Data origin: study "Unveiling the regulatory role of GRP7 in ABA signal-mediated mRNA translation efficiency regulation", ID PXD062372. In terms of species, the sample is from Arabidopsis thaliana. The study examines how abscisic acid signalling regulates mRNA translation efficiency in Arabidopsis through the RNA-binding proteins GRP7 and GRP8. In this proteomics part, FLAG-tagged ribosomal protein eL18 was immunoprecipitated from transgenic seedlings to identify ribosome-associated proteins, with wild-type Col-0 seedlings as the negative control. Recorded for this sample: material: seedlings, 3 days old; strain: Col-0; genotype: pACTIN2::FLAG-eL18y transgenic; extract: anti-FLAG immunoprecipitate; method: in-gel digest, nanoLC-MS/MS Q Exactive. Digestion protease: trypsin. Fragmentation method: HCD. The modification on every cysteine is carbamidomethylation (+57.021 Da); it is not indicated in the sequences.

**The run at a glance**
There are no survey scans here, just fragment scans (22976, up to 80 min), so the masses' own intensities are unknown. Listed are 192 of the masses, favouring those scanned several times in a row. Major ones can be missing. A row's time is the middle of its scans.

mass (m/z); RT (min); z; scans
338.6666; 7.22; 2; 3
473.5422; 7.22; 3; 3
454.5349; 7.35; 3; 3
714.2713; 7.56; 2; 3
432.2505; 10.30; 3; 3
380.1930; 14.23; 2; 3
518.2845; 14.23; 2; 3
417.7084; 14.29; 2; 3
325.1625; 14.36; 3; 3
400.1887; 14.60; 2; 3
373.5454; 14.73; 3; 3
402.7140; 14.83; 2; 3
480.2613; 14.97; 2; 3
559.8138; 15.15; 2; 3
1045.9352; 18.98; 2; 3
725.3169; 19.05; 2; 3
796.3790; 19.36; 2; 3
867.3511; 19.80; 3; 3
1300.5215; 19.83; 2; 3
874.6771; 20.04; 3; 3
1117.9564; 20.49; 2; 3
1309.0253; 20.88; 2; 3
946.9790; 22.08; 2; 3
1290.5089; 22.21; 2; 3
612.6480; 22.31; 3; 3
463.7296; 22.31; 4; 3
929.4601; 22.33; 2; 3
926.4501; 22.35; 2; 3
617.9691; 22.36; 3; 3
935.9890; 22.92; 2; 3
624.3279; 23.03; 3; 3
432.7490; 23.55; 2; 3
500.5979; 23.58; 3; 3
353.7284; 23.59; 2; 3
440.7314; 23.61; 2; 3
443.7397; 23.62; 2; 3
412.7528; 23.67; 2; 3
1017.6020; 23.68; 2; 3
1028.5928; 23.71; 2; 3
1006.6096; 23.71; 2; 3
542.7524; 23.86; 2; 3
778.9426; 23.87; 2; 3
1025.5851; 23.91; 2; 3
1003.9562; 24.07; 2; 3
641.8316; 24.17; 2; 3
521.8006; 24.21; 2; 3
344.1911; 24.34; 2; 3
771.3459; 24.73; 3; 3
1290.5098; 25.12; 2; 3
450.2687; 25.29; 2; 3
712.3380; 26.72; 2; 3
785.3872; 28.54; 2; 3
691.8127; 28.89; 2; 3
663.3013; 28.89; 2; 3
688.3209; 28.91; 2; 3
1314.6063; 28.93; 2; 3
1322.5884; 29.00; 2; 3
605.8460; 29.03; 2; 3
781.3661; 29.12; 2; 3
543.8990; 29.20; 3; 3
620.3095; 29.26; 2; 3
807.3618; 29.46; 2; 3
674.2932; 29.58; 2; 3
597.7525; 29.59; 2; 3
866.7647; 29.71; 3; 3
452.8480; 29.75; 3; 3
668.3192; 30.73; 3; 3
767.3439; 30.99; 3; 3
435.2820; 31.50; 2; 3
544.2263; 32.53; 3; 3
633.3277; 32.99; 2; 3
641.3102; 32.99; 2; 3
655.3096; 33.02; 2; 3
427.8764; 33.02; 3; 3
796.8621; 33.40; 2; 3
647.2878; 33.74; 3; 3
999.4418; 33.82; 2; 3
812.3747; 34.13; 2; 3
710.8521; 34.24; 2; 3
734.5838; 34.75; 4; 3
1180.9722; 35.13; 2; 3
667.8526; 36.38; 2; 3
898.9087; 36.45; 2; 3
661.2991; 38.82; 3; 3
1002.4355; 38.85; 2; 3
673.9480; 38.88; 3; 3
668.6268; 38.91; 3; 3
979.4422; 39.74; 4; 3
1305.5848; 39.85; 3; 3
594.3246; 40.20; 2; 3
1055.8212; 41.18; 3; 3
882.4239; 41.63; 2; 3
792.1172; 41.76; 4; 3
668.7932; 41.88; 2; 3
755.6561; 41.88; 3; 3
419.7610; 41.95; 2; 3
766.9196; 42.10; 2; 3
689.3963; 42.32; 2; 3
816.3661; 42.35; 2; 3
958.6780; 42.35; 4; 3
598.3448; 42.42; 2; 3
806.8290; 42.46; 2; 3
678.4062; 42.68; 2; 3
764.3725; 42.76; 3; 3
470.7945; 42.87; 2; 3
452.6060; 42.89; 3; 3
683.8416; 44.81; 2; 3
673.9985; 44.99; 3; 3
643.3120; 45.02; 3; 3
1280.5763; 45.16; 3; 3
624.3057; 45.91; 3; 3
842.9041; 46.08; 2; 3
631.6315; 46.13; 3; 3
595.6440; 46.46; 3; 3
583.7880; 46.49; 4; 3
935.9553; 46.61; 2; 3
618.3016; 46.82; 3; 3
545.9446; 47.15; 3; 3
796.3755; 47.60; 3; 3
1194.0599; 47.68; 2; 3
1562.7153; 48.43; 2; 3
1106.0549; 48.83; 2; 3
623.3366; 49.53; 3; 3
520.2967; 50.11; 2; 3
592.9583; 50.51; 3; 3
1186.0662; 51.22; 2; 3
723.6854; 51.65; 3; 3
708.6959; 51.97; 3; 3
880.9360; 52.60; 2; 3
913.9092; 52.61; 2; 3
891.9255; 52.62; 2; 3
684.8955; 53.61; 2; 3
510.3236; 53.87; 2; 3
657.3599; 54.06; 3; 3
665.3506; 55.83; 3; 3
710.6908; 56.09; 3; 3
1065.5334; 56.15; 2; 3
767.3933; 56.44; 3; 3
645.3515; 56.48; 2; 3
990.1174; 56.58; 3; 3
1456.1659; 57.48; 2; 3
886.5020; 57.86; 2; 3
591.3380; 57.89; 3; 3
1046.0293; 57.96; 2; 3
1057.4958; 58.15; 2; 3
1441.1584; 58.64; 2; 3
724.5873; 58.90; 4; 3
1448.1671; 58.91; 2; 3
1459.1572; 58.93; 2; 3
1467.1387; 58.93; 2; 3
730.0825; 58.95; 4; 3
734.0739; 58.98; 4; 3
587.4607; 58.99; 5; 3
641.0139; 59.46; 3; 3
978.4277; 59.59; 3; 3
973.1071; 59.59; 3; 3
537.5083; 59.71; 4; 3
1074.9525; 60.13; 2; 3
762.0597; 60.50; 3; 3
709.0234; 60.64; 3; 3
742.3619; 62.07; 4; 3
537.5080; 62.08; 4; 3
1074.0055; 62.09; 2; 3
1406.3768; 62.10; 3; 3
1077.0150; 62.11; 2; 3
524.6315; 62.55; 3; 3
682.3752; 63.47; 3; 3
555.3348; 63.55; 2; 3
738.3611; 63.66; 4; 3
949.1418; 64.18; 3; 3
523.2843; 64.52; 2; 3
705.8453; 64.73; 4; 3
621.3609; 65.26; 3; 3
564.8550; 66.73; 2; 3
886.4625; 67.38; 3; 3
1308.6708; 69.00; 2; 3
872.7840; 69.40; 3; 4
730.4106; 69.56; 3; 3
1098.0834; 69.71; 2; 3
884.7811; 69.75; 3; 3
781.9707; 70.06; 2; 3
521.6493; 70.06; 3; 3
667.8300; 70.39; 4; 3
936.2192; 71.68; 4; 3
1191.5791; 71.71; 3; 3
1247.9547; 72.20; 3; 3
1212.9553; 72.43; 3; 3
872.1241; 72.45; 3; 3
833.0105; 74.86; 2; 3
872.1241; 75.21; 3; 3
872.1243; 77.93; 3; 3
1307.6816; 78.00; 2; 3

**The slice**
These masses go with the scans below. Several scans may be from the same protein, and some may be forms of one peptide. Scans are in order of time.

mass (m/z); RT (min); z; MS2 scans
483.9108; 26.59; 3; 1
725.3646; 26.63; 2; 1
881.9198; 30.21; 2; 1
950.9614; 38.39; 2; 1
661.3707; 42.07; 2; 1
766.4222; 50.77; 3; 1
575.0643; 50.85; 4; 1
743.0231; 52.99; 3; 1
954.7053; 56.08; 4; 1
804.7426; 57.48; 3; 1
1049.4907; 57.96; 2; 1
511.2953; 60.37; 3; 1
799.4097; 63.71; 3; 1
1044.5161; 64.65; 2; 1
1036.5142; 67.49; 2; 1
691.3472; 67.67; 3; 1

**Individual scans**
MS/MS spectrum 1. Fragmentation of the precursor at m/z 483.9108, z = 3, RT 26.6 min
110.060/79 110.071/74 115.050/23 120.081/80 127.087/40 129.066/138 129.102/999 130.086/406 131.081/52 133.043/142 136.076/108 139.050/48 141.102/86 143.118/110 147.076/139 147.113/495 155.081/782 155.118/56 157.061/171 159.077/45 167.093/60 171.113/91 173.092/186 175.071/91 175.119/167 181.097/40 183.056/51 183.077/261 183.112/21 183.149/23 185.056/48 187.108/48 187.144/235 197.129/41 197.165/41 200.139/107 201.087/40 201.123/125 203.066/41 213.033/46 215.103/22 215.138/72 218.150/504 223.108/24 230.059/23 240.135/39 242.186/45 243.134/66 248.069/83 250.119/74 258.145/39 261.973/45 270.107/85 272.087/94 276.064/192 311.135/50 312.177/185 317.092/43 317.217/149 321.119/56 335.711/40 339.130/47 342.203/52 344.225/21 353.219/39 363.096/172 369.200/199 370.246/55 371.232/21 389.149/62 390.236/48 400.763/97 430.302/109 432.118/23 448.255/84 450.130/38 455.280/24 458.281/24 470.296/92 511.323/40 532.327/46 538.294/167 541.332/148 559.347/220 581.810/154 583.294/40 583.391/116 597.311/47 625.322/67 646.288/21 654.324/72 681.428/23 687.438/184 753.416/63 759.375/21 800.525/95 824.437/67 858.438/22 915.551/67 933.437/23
Top hit: EASSCDLKELVAK (very strong, 99%)
From: Small ribosomal subunit protein eS1y (RPS3AB, Q42262)
Ion assignments: 129.102 = y1-H2O; 130.086 = y1-NH3; 133.043 = Imm-C(cam); 147.113 = y1; 173.092 = a2; 183.077 = b2-H2O; 200.139 = y2-H2O; 201.087 = b2; 201.123 = y2-NH3; 218.150 = y2; 270.107 = b3-H2O; 317.217 = y3; 335.711 = y6-NH3++; 342.203 = int ELV; 344.225 = y6++; 363.096 = int SCD; 389.149 = int CDL; 400.763 = y7++; 430.302 = y4; 450.130 = int SSCD; 458.281 = y8++; 470.296 = int KELV; 538.294 = y9++; 541.332 = y5-H2O; 559.347 = y5; 581.810 = y10++; 625.322 = y11++; 687.438 = y6; 800.525 = y7; 915.551 = y8

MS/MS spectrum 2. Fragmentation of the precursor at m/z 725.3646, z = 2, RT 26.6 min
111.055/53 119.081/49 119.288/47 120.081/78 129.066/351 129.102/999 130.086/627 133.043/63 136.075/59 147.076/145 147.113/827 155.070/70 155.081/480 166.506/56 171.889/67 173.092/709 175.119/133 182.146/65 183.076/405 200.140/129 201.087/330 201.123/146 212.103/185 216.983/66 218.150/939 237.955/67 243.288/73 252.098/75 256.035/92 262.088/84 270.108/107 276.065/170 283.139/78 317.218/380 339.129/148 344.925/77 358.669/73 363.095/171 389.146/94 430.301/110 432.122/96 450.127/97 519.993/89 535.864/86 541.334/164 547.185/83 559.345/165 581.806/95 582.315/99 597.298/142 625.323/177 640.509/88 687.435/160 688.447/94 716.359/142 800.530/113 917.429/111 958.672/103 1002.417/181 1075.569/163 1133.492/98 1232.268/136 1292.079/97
Same neutral mass as scan 1, in a different charge state and at about the same time. The peaks in common include that scan's y2, y3, y4, y5, y6, y7, y10++ and y11++.
Top hit: EASSCDLKELVAK (very strong, 99%)
From: Small ribosomal subunit protein eS1y (RPS3AB, Q42262)
Ion assignments: 129.102 = y1-H2O; 130.086 = y1-NH3; 133.043 = Imm-C(cam); 147.113 = y1; 173.092 = a2; 183.076 = b2-H2O; 200.140 = y2-H2O; 201.087 = b2; 201.123 = y2-NH3; 218.150 = y2; 270.108 = b3-H2O; 276.065 = int CD; 317.218 = y3; 363.095 = int SCD; 389.146 = int CDL; 430.301 = y4; 450.127 = int SSCD; 541.334 = y5-H2O; 559.345 = y5; 581.806 = y10++; 625.323 = y11++; 687.435 = y6; 716.359 = parent-H2O++; 800.530 = y7; 1002.417 = b9-H2O; 1075.569 = y9

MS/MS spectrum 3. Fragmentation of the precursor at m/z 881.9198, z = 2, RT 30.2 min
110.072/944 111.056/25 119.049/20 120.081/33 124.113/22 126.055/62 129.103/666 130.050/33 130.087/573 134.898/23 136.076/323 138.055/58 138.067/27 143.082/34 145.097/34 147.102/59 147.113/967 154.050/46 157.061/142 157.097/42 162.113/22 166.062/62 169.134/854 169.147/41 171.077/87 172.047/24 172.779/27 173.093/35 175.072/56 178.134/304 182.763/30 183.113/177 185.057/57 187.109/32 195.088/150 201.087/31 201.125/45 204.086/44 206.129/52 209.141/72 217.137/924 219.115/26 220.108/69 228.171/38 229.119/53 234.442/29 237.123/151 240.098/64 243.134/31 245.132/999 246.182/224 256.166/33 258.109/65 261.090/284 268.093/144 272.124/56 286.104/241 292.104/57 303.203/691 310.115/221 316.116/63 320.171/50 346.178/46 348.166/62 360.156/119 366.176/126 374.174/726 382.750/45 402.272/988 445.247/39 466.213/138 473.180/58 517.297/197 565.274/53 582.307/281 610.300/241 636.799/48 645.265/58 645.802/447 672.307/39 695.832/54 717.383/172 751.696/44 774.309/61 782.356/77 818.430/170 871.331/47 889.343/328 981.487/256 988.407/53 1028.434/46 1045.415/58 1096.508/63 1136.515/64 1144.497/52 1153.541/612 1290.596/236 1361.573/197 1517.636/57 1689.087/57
Top hit: LMEVHGDYTAEDVGVK (very strong, 99%)
From: Small ribosomal subunit protein eS1y (RPS3AB, Q42262)
Ion assignments: 110.072 = Imm-H; 129.103 = y1-H2O; 130.087 = y1-NH3; 136.076 = Imm-Y; 145.097 = int TA-CO; 147.113 = y1; 157.097 = int VG; 173.093 = int TA; 195.088 = int HG; 201.087 = int AE; 201.125 = int EV-CO; 217.137 = a2; 228.171 = y2-H2O; 229.119 = int EV; 245.132 = b2; 246.182 = y2; 256.166 = int VGV; 261.090 = int ME; 272.124 = int DVG; 303.203 = y3; 310.115 = int HGD; 316.116 = int AED; 346.178 = a3; 348.166 = int EVH-H2O; 366.176 = int EVH; 374.174 = b3; 402.272 = y4; 473.180 = int HGDY; 517.297 = y5; 582.307 = a5; 610.300 = b5; 636.799 = y12-H2O++; 645.802 = y12++; 717.383 = y7; 782.356 = b7; 818.430 = y8; 981.487 = y9; 1096.508 = y10; 1136.515 = y11-NH3; 1153.541 = y11; 1290.596 = y12; 1361.573 = b12

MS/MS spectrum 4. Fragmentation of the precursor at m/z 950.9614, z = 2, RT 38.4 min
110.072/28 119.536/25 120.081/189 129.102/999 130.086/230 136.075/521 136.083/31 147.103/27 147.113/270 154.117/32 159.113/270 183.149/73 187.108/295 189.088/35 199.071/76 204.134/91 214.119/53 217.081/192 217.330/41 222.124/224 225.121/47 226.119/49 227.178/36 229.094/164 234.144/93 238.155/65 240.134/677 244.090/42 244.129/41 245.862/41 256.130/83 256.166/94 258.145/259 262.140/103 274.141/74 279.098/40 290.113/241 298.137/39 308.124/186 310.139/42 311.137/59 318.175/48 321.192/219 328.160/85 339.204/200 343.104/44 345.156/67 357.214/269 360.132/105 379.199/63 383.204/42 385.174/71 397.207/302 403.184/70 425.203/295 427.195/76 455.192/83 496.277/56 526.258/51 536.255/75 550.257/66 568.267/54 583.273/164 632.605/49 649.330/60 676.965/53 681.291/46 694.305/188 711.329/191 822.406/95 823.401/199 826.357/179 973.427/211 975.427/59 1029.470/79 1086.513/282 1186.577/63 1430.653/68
Top hit: EKVNNMVLFDQGTYDK (very strong, 99%)
From: Small ribosomal subunit protein eS25y (RPS25B, Q9SIK2)
Ion assignments: 120.081 = Imm-F; 129.102 = y1-H2O; 130.086 = y1-NH3; 136.075 = Imm-Y; 147.113 = y1; 214.119 = int VN; 229.094 = int NN; 240.134 = b2-H2O; 244.129 = y2-H2O; 258.145 = b2; 262.140 = y2; 279.098 = int YD; 328.160 = int VNN; 339.204 = b3-H2O; 345.156 = int NMV; 357.214 = b3; 360.132 = int NNM; 425.203 = y3; 583.273 = y5; 694.305 = y6-NH3; 711.329 = y6; 826.357 = y7; 973.427 = y8; 1086.513 = y9; 1430.653 = y12

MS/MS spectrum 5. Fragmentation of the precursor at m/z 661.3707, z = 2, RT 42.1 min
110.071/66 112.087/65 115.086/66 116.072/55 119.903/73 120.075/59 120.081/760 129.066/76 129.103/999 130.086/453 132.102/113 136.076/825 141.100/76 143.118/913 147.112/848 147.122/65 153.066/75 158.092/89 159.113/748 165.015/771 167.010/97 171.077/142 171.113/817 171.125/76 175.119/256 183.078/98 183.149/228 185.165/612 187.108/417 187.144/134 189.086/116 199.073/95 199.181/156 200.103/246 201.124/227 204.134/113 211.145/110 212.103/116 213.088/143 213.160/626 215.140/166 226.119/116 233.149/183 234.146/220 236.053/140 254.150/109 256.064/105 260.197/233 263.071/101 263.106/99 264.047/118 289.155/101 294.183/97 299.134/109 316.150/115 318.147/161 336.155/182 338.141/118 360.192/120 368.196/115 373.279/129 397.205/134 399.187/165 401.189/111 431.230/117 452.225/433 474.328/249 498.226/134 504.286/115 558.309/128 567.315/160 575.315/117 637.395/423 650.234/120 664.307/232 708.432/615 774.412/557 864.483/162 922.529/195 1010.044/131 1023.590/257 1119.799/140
Top hit: VAQTDVAYTLIK (very strong, 99%)
From: Protein PLASTID TRANSCRIPTIONALLY ACTIVE 16, chloroplastic (PTAC16, Q9STF2)
Ion assignments: 129.103 = y1-H2O; 130.086 = y1-NH3; 136.076 = Imm-Y; 143.118 = a2; 147.112 = y1; 171.113 = b2; 260.197 = y2; 316.150 = int TDV; 318.147 = int AYT-H2O; 336.155 = int AYT; 373.279 = y3; 474.328 = y4; 498.226 = b5-NH3; 567.315 = y10-H2O++; 637.395 = y5; 708.432 = y6; 922.529 = y8; 1023.590 = y9

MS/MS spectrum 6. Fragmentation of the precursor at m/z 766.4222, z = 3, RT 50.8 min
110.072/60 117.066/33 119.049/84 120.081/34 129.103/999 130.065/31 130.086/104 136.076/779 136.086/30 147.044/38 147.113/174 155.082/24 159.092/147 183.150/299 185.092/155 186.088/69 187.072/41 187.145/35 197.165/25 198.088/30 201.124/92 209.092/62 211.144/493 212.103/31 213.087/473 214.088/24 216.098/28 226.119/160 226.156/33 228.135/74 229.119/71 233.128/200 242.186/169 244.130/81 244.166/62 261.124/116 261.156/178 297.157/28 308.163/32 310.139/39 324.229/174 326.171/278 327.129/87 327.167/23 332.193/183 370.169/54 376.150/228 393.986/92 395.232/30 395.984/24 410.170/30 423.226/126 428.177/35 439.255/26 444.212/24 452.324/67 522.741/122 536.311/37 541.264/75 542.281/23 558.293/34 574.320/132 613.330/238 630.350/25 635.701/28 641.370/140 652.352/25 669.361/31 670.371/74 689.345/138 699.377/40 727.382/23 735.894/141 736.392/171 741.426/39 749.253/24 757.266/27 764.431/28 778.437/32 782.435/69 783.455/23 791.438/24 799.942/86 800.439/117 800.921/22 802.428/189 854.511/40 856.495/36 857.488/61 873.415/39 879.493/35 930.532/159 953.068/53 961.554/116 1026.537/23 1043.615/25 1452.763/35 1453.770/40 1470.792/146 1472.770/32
Top hit: YPDPLIKPNDTIKLDLEANK (strong, 90%)
From: Small ribosomal subunit protein eS4x (RPS4D, Q8VYK6)
Ion assignments: 129.103 = y1-H2O; 130.086 = y1-NH3; 136.076 = Imm-Y; 147.113 = y1; 233.128 = a2; 244.130 = y2-NH3; 261.124 = b2; 261.156 = y2; 310.139 = int PDP; 324.229 = int PLI; 326.171 = int DPL; 327.129 = int PND; 332.193 = y3; 376.150 = b3; 423.226 = int PDPL; 428.177 = int PNDT; 439.255 = int DPLI; 444.212 = y4-NH3; 452.324 = int PLIK; 536.311 = int PDPLI; 541.264 = int PNDTI; 574.320 = y5; 630.350 = y11++; 641.370 = y17+++; 669.361 = int PNDTIK; 689.345 = y6; 699.377 = b6; 727.382 = y13-NH3++; 735.894 = y13++; 736.392 = y13++ 13C; 799.942 = y14++; 800.439 = y14++ 13C; 802.428 = y7; 930.532 = y8; 961.554 = y17++; 1043.615 = y9; 1452.763 = y13-H2O; 1453.770 = y13-NH3; 1470.792 = y13

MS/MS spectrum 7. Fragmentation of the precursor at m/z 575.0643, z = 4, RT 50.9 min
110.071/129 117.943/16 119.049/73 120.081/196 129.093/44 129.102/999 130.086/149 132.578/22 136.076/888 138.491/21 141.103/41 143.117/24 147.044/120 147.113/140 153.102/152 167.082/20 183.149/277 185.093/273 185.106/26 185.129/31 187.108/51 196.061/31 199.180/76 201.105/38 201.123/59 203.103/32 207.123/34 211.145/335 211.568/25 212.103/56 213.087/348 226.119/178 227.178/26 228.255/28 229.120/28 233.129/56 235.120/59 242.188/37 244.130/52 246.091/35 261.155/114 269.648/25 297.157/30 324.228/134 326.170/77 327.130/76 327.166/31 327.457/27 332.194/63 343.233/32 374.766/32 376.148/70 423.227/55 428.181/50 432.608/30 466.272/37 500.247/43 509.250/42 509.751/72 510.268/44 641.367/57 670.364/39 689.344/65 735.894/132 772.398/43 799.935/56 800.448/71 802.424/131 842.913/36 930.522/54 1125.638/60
Same neutral mass as scan 6, in a different charge state and at about the same time. Shared peaks include scan 6's y2, y3, y6, y7, y8, y13++, y14++ and y17+++.
Top hit: YPDPLIKPNDTIKLDLEANK (strong, 90%)
From: Small ribosomal subunit protein eS4x (RPS4D, Q8VYK6)
Ion assignments: 129.102 = y1-H2O; 130.086 = y1-NH3; 136.076 = Imm-Y; 147.113 = y1; 233.129 = a2; 244.130 = y2-NH3; 261.155 = y2; 324.228 = int PLI; 326.170 = int DPL; 327.130 = int PND; 332.194 = y3; 343.233 = int TIK; 376.148 = b3; 641.367 = y17+++; 689.344 = y6; 735.894 = y13++; 799.935 = y14++; 802.424 = y7; 930.522 = y8

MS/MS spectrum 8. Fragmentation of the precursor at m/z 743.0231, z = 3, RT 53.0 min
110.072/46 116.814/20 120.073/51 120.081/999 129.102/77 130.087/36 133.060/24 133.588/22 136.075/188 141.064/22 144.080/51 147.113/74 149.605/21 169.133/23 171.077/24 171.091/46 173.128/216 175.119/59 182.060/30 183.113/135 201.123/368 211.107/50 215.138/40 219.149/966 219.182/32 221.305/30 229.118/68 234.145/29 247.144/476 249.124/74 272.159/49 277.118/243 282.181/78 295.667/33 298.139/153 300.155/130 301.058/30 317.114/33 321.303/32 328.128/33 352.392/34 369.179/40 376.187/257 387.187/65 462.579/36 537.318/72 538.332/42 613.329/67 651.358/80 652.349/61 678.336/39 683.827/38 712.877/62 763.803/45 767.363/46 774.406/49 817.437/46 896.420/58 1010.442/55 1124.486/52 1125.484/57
Top hit: VFEVSLADLQNDEDN(deam)AYRK (strong, 85%) / VFEVSLADLQN(deam)DEDNAYRK (very weak, 5%)
Same sequence; the site is what is uncertain.
From: Small ribosomal subunit protein eS1y (RPS3AB, Q42262)
Ion assignments (first sequence): 120.081 = Imm-F; 129.102 = y1-H2O; 130.087 = y1-NH3; 136.075 = Imm-Y; 147.113 = y1; 173.128 = int SL-CO; 183.113 = int SL-H2O; 201.123 = int SL; 211.107 = int EV-H2O; 219.149 = a2; 229.118 = int EV; 247.144 = b2; 249.124 = int FE-CO; 272.159 = int SLA; 277.118 = int FE; 300.155 = int LAD; 376.187 = b3; 387.187 = int SLAD; 537.318 = y4; 652.349 = y5; 683.827 = y11++; 767.363 = y6; 896.420 = y7; 1125.484 = y9

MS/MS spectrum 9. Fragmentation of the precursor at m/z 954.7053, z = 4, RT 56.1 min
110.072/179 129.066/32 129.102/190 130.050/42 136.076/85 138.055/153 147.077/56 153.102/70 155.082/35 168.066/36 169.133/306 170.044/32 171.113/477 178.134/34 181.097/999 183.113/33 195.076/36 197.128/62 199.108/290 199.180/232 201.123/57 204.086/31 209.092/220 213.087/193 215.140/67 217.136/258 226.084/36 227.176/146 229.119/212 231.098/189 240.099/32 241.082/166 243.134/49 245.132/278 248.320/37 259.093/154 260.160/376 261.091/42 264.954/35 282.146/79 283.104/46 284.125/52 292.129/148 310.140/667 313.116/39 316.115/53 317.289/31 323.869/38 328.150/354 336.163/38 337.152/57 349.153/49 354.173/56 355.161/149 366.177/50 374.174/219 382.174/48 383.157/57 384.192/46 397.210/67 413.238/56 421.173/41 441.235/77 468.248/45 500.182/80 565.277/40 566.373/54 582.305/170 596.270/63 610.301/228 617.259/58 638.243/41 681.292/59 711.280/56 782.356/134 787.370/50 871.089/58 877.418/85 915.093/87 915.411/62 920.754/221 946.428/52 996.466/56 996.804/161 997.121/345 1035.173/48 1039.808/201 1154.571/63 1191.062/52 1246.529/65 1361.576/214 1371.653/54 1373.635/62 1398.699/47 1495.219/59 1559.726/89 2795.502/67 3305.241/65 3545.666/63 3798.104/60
Compared with scan 3, the neutral mass is about 2052.97 Da heavier. Shared peaks include that scan's b2, b3, b5, b7 and b12.
Top hit: LMEVHGDYTAEDVGVKVDRPADETMVEEPTEIIGA (strong, 90%)
From: Small ribosomal subunit protein eS1y (RPS3AB, Q42262)
Ion assignments: 110.072 = Imm-H; 129.066 = y2-H2O; 136.076 = Imm-Y; 147.077 = y2; 217.136 = a2; 245.132 = b2; 260.160 = y3; 374.174 = b3; 582.305 = a5; 610.301 = b5; 681.292 = b12++; 782.356 = b7; 996.466 = b27+++; 996.804 = b27+++ 13C; 1191.062 = b22-NH3++; 1246.529 = b11; 1361.576 = b12

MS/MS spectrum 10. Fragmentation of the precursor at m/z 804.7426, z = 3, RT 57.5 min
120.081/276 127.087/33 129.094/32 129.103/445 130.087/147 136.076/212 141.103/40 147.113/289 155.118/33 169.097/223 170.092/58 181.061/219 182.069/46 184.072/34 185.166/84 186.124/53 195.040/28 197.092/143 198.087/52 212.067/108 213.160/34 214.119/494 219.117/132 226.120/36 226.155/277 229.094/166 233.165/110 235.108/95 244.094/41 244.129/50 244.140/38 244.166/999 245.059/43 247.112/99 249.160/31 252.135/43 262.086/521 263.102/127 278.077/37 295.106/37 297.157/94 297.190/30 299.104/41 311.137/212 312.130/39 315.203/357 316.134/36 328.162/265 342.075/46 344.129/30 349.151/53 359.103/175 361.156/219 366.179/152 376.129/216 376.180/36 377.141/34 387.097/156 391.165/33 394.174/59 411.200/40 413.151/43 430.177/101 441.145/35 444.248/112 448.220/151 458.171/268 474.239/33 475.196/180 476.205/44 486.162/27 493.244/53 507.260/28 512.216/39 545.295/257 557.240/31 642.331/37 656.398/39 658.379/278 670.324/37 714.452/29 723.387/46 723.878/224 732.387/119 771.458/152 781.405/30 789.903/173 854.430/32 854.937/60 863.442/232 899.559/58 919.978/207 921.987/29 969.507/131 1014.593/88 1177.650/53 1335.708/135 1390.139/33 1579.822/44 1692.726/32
Top hit: VNNM(ox)VLFDQGTYDKLLTEAPK (very strong, 99%)
From: Small ribosomal subunit protein eS25y (RPS25B, Q9SIK2)
Ion assignments: 120.081 = Imm-F; 129.103 = y1-H2O; 130.087 = y1-NH3; 136.076 = Imm-Y; 141.103 = int AP-CO; 147.113 = y1; 169.097 = int AP; 185.166 = int VL-CO; 186.124 = a2; 197.092 = b2-NH3; 213.160 = int VL; 214.119 = b2; 219.117 = int M(ox)V-CO; 226.155 = y2-H2O; 229.094 = int NN; 235.108 = int FD-CO; 244.094 = int DQ; 244.129 = int DK; 244.166 = y2; 247.112 = int M(ox)V; 262.086 = int NM(ox); 263.102 = int FD; 311.137 = b3-NH3; 315.203 = y3; 328.162 = b3; 361.156 = int NM(ox)V; 376.129 = int NNM(ox); 391.165 = int FDQ; 411.200 = b4-CH4SO; 444.248 = y4; 458.171 = b4-NH3; 474.239 = int NM(ox)VL; 475.196 = b4; 507.260 = int M(ox)VLF; 545.295 = y5; 557.240 = b5-NH3; 658.379 = y6; 670.324 = b6-NH3; 723.387 = y13-H2O++; 723.878 = y13-NH3++; 732.387 = y13++; 771.458 = y7; 781.405 = y14-NH3++; 789.903 = y14++; 854.430 = y15-H2O++; 854.937 = y15-NH3++; 863.442 = y15++; 899.559 = y8; 919.978 = y16++; 969.507 = y17++; 1014.593 = y9; 1177.650 = y10; 1335.708 = y12

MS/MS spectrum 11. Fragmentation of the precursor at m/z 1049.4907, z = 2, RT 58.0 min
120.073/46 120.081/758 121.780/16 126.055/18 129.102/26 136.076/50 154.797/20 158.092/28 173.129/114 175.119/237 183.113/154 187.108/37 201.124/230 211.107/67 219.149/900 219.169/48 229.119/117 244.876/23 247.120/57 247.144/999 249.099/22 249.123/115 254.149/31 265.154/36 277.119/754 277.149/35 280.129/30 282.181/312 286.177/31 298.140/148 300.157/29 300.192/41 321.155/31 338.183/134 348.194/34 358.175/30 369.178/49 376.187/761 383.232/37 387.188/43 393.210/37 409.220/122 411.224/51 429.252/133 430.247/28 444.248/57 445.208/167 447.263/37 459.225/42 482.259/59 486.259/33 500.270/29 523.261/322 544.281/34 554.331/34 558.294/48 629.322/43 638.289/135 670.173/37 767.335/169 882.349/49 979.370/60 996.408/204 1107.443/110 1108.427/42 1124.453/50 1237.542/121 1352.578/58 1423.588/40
Against scan 8, this peptide measures about 129.08 Da lighter. The peaks in common include that scan's b2 and b3. Moved by the same mass: that scan's y5 to 523.261 (y4 here), y6 to 638.289 (y5 here), y7 to 767.335 (y6 here), y9 to 996.408 (y8 here).
Top hit: VFEVSLADLQNDEDNAYR (very strong, 99%)
From: Small ribosomal subunit protein eS1y (RPS3AB, Q42262)
Ion assignments: 120.081 = Imm-F; 136.076 = Imm-Y; 158.092 = y1-NH3; 173.129 = int SL-CO; 175.119 = y1; 183.113 = int SL-H2O; 187.108 = int VS; 201.124 = int SL; 211.107 = int EV-H2O; 219.149 = a2; 229.119 = int EV; 247.144 = b2; 249.123 = int FE-CO; 277.119 = int FE; 282.181 = int VSL-H2O; 300.157 = int LAD; 300.192 = int VSL; 321.155 = y2-NH3; 338.183 = y2; 348.194 = a3; 358.175 = b3-H2O; 376.187 = b3; 387.188 = int SLAD; 409.220 = y3; 523.261 = y4; 544.281 = b5-H2O; 638.289 = y5; 767.335 = y6; 882.349 = y7; 979.370 = y8-NH3; 996.408 = y8; 1107.443 = y9-NH3; 1124.453 = y9; 1237.542 = y10; 1352.578 = y11

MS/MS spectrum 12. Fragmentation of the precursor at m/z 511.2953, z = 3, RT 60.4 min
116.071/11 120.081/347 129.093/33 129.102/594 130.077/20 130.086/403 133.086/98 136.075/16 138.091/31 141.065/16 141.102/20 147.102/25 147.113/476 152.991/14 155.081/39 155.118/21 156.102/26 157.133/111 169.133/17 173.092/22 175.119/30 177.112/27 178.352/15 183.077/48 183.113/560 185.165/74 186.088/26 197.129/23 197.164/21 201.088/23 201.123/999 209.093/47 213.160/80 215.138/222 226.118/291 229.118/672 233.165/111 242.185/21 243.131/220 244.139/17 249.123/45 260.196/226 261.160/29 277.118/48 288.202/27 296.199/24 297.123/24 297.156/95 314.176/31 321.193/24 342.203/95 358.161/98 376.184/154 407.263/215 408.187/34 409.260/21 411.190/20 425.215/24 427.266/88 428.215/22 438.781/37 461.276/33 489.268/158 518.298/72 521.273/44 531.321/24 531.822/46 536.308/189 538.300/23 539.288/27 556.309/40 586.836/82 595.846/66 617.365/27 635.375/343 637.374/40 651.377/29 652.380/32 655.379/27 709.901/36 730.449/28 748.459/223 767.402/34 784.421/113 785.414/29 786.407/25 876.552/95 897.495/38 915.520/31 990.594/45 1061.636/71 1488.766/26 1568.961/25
Top hit: LDLEANKIVEFIK (very strong, 99%)
From: Small ribosomal subunit protein eS4x (RPS4D, Q8VYK6)
Ion assignments: 120.081 = Imm-F; 129.102 = y1-H2O; 130.086 = y1-NH3; 147.113 = y1; 173.092 = int EA-CO; 183.077 = int EA-H2O; 185.165 = int IV-CO; 186.088 = int AN; 201.088 = int EA; 201.123 = a2; 213.160 = int IV; 229.118 = b2; 233.165 = int FI-CO; 242.185 = y2-H2O; 249.123 = int EF-CO; 260.196 = y2; 261.160 = int FI; 277.118 = int EF; 342.203 = b3; 358.161 = int DLE; 376.184 = int VEF; 407.263 = y3; 427.266 = int ANKI; 428.215 = int LEAN; 438.781 = y7++; 489.268 = int IVEF; 518.298 = y4-H2O; 531.321 = y9++; 536.308 = y4; 586.836 = y10-H2O++; 595.846 = y10++; 617.365 = y5-H2O; 635.375 = y5; 652.380 = y11++; 709.901 = y12++; 730.449 = y6-H2O; 748.459 = y6; 784.421 = b7; 876.552 = y7; 897.495 = b8; 990.594 = y8; 1061.636 = y9

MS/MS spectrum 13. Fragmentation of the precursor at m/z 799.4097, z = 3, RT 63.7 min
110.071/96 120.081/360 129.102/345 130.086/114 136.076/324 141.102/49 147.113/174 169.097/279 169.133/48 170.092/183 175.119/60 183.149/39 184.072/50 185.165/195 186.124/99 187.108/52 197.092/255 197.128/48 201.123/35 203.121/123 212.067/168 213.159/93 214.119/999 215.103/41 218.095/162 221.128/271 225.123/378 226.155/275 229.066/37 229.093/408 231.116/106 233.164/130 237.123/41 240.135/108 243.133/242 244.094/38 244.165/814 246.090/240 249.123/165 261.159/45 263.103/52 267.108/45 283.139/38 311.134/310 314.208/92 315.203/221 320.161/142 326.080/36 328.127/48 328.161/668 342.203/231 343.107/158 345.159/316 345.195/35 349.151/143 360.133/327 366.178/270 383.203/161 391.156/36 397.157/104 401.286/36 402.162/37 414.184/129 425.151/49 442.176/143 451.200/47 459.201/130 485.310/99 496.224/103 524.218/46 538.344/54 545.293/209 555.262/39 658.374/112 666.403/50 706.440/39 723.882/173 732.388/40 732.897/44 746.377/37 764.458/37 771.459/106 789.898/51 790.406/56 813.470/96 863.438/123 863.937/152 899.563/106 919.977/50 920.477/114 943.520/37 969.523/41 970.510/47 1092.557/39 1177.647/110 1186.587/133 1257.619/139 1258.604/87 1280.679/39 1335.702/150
Compared with scan 10, the neutral mass is about 16.00 Da lighter. Shared peaks include that scan's y8, y10, y12, y13++, y14++, y15++, y16++ and y17++. Moved by the same mass: that scan's b4 to 459.201.
Top hit: VNNMVLFDQGTYDKLLTEAPK (very strong, 99%)
From: Small ribosomal subunit protein eS25y (RPS25B, Q9SIK2)
Ion assignments: 120.081 = Imm-F; 129.102 = y1-H2O; 130.086 = y1-NH3; 136.076 = Imm-Y; 141.102 = int AP-CO; 147.113 = y1; 169.097 = int AP; 185.165 = int VL-CO; 186.124 = a2; 197.092 = b2-NH3; 203.121 = int MV-CO; 213.159 = int VL; 214.119 = b2; 218.095 = int NM-CO; 226.155 = y2-H2O; 229.093 = int NN; 231.116 = int MV; 233.164 = int LF-CO; 244.094 = int DQ; 244.165 = y2; 246.090 = int NM; 261.159 = int LF; 263.103 = int FD; 311.134 = b3-NH3; 315.203 = y3; 328.161 = b3; 345.159 = int NMV; 360.133 = int NNM; 402.162 = int DQGT; 442.176 = b4-NH3; 459.201 = b4; 545.293 = y5; 658.374 = y6; 723.882 = y13-NH3++; 732.388 = y13++; 771.459 = y7; 789.898 = y14++; 790.406 = y14++ 13C; 863.438 = y15++; 863.937 = y15++ 13C; 899.563 = y8; 919.977 = y16++; 969.523 = y17++; 1177.647 = y10; 1335.702 = y12

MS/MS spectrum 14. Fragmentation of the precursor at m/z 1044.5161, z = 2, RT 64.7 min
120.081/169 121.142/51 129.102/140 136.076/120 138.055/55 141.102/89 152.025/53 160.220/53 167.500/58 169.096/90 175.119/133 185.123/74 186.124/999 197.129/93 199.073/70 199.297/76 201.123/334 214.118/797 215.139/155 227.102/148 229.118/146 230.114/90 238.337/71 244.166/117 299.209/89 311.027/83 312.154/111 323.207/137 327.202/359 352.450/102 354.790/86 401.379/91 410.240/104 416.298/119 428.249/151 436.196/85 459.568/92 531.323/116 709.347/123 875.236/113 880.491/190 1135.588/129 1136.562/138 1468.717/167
Top hit: NVLTQFWGM(ox)DFTTDKLR (strong, 90%)
From: Small ribosomal subunit protein eS1y (RPS3AB, Q42262)
Ion assignments: 120.081 = Imm-F; 175.119 = y1; 186.124 = a2; 197.129 = int LT-H2O; 214.118 = b2; 215.139 = int LT; 230.114 = int TQ; 299.209 = a3; 327.202 = b3; 410.240 = b4-H2O; 416.298 = y3; 428.249 = b4; 531.323 = y4; 880.491 = y7; 1468.717 = y12-CH4SO

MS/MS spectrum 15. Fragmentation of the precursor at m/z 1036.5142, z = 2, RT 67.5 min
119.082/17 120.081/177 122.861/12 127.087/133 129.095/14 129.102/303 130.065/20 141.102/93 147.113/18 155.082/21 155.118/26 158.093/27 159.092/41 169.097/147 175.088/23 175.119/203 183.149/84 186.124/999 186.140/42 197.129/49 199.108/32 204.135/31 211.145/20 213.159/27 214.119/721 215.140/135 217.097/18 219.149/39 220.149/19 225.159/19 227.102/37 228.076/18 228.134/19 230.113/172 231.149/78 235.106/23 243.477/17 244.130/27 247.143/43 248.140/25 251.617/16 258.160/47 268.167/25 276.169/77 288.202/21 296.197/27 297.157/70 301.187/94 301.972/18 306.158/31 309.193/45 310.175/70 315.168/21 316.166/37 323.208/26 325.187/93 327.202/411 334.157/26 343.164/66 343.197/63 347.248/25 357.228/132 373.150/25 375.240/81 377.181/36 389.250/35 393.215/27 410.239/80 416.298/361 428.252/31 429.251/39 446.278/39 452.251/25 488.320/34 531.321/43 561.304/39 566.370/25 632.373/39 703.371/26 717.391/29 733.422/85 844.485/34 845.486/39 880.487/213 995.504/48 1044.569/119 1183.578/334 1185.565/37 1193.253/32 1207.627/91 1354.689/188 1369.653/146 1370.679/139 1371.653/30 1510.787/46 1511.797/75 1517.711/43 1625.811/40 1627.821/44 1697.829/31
Relative to scan 14, this peptide measures about 16.00 Da lighter. The peaks in common include scan 14's b2, b3, b4, y1, y3, y4 and y7.
Top hit: NVLTQFWGMDFTTDKLR (very strong, 99%)
From: Small ribosomal subunit protein eS1y (RPS3AB, Q42262)
Ion assignments: 120.081 = Imm-F; 158.093 = y1-NH3; 159.092 = Imm-W; 175.119 = y1; 186.124 = a2; 197.129 = int LT-H2O; 213.159 = int VL; 214.119 = b2; 215.140 = int LT; 230.113 = int TQ; 244.130 = int DK; 288.202 = y2; 306.158 = int FW-CO; 309.193 = b3-H2O; 310.175 = b3-NH3; 325.187 = int LTQ-H2O; 327.202 = b3; 334.157 = int FW; 343.197 = int LTQ; 377.181 = int TQF; 410.239 = b4-H2O; 416.298 = y3; 428.252 = b4; 531.321 = y4; 632.373 = y5; 703.371 = b6; 733.422 = y6; 880.487 = y7; 995.504 = y8; 1183.578 = y10; 1369.653 = y11

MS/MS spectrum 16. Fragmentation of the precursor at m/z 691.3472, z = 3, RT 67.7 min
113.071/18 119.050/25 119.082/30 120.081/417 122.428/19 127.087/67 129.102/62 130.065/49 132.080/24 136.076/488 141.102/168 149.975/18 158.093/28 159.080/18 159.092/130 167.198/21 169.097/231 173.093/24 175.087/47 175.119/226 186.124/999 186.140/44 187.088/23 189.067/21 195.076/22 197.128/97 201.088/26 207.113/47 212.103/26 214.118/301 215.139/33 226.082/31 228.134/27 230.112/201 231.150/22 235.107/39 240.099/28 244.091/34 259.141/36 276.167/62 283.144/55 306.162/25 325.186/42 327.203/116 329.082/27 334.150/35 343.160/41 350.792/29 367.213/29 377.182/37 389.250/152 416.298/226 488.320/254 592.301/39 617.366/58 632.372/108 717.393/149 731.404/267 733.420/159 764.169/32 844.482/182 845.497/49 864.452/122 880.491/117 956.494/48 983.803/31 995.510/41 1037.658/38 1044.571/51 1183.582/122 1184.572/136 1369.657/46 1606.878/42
The same neutral mass as scan 15, at another charge and at about the same time. Shared peaks include scan 15's y1, y3, y5, y6, y7, y8, y10 and y11.
Top hit: NVLTQFWGMDFTTDKLR (very strong, 99%)
From: Small ribosomal subunit protein eS1y (RPS3AB, Q42262)
Ion assignments: 120.081 = Imm-F; 158.093 = y1-NH3; 159.092 = Imm-W; 175.119 = y1; 186.124 = a2; 197.128 = int LT-H2O; 212.103 = int TQ-H2O; 214.118 = b2; 215.139 = int LT; 230.112 = int TQ; 327.203 = b3; 367.213 = y6++; 377.182 = int TQF; 416.298 = y3; 632.372 = y5; 733.420 = y6; 880.491 = y7; 995.510 = y8; 1183.582 = y10; 1369.657 = y11

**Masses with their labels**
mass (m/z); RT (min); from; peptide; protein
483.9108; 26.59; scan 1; EASSCDLKELVAK; RPS3AB
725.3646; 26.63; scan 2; EASSCDLKELVAK; RPS3AB
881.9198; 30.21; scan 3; LMEVHGDYTAEDVGVK; RPS3AB
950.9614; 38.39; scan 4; EKVNNMVLFDQGTYDK; RPS25B
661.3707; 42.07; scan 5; VAQTDVAYTLIK; PTAC16
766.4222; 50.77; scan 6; YPDPLIKPNDTIKLDLEANK; RPS4D
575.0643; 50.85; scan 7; YPDPLIKPNDTIKLDLEANK; RPS4D
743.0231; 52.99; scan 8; VFEVSLADLQNDEDN(deam)AYRK (site uncertain); RPS3AB
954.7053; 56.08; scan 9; LMEVHGDYTAEDVGVKVDRPADETMVEEPTEIIGA; RPS3AB
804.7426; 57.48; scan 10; VNNM(ox)VLFDQGTYDKLLTEAPK; RPS25B
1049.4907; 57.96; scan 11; VFEVSLADLQNDEDNAYR; RPS3AB
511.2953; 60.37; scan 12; LDLEANKIVEFIK; RPS4D
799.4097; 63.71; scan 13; VNNMVLFDQGTYDKLLTEAPK; RPS25B
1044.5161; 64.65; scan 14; NVLTQFWGM(ox)DFTTDKLR; RPS3AB
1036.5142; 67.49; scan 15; NVLTQFWGMDFTTDKLR; RPS3AB
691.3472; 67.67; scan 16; NVLTQFWGMDFTTDKLR; RPS3AB

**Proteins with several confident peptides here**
- Scans 1, 2, 3, 8, 9, 11, 14, 15 and 16: 6 peptides of Small ribosomal subunit protein eS1y (RPS3AB, Q42262). These scans cover residues 65-83, 95-111, 175-187 and 228-262 of its 262 residues.
- Scans 4, 10 and 13: 2 peptides of Small ribosomal subunit protein eS25y (RPS25B, Q9SIK2). These scans cover residues 35-57 of its 108 residues.
- Scans 6, 7 and 12: 2 peptides of Small ribosomal subunit protein eS4x (RPS4D, Q8VYK6). These scans cover residues 149-174 of its 262 residues.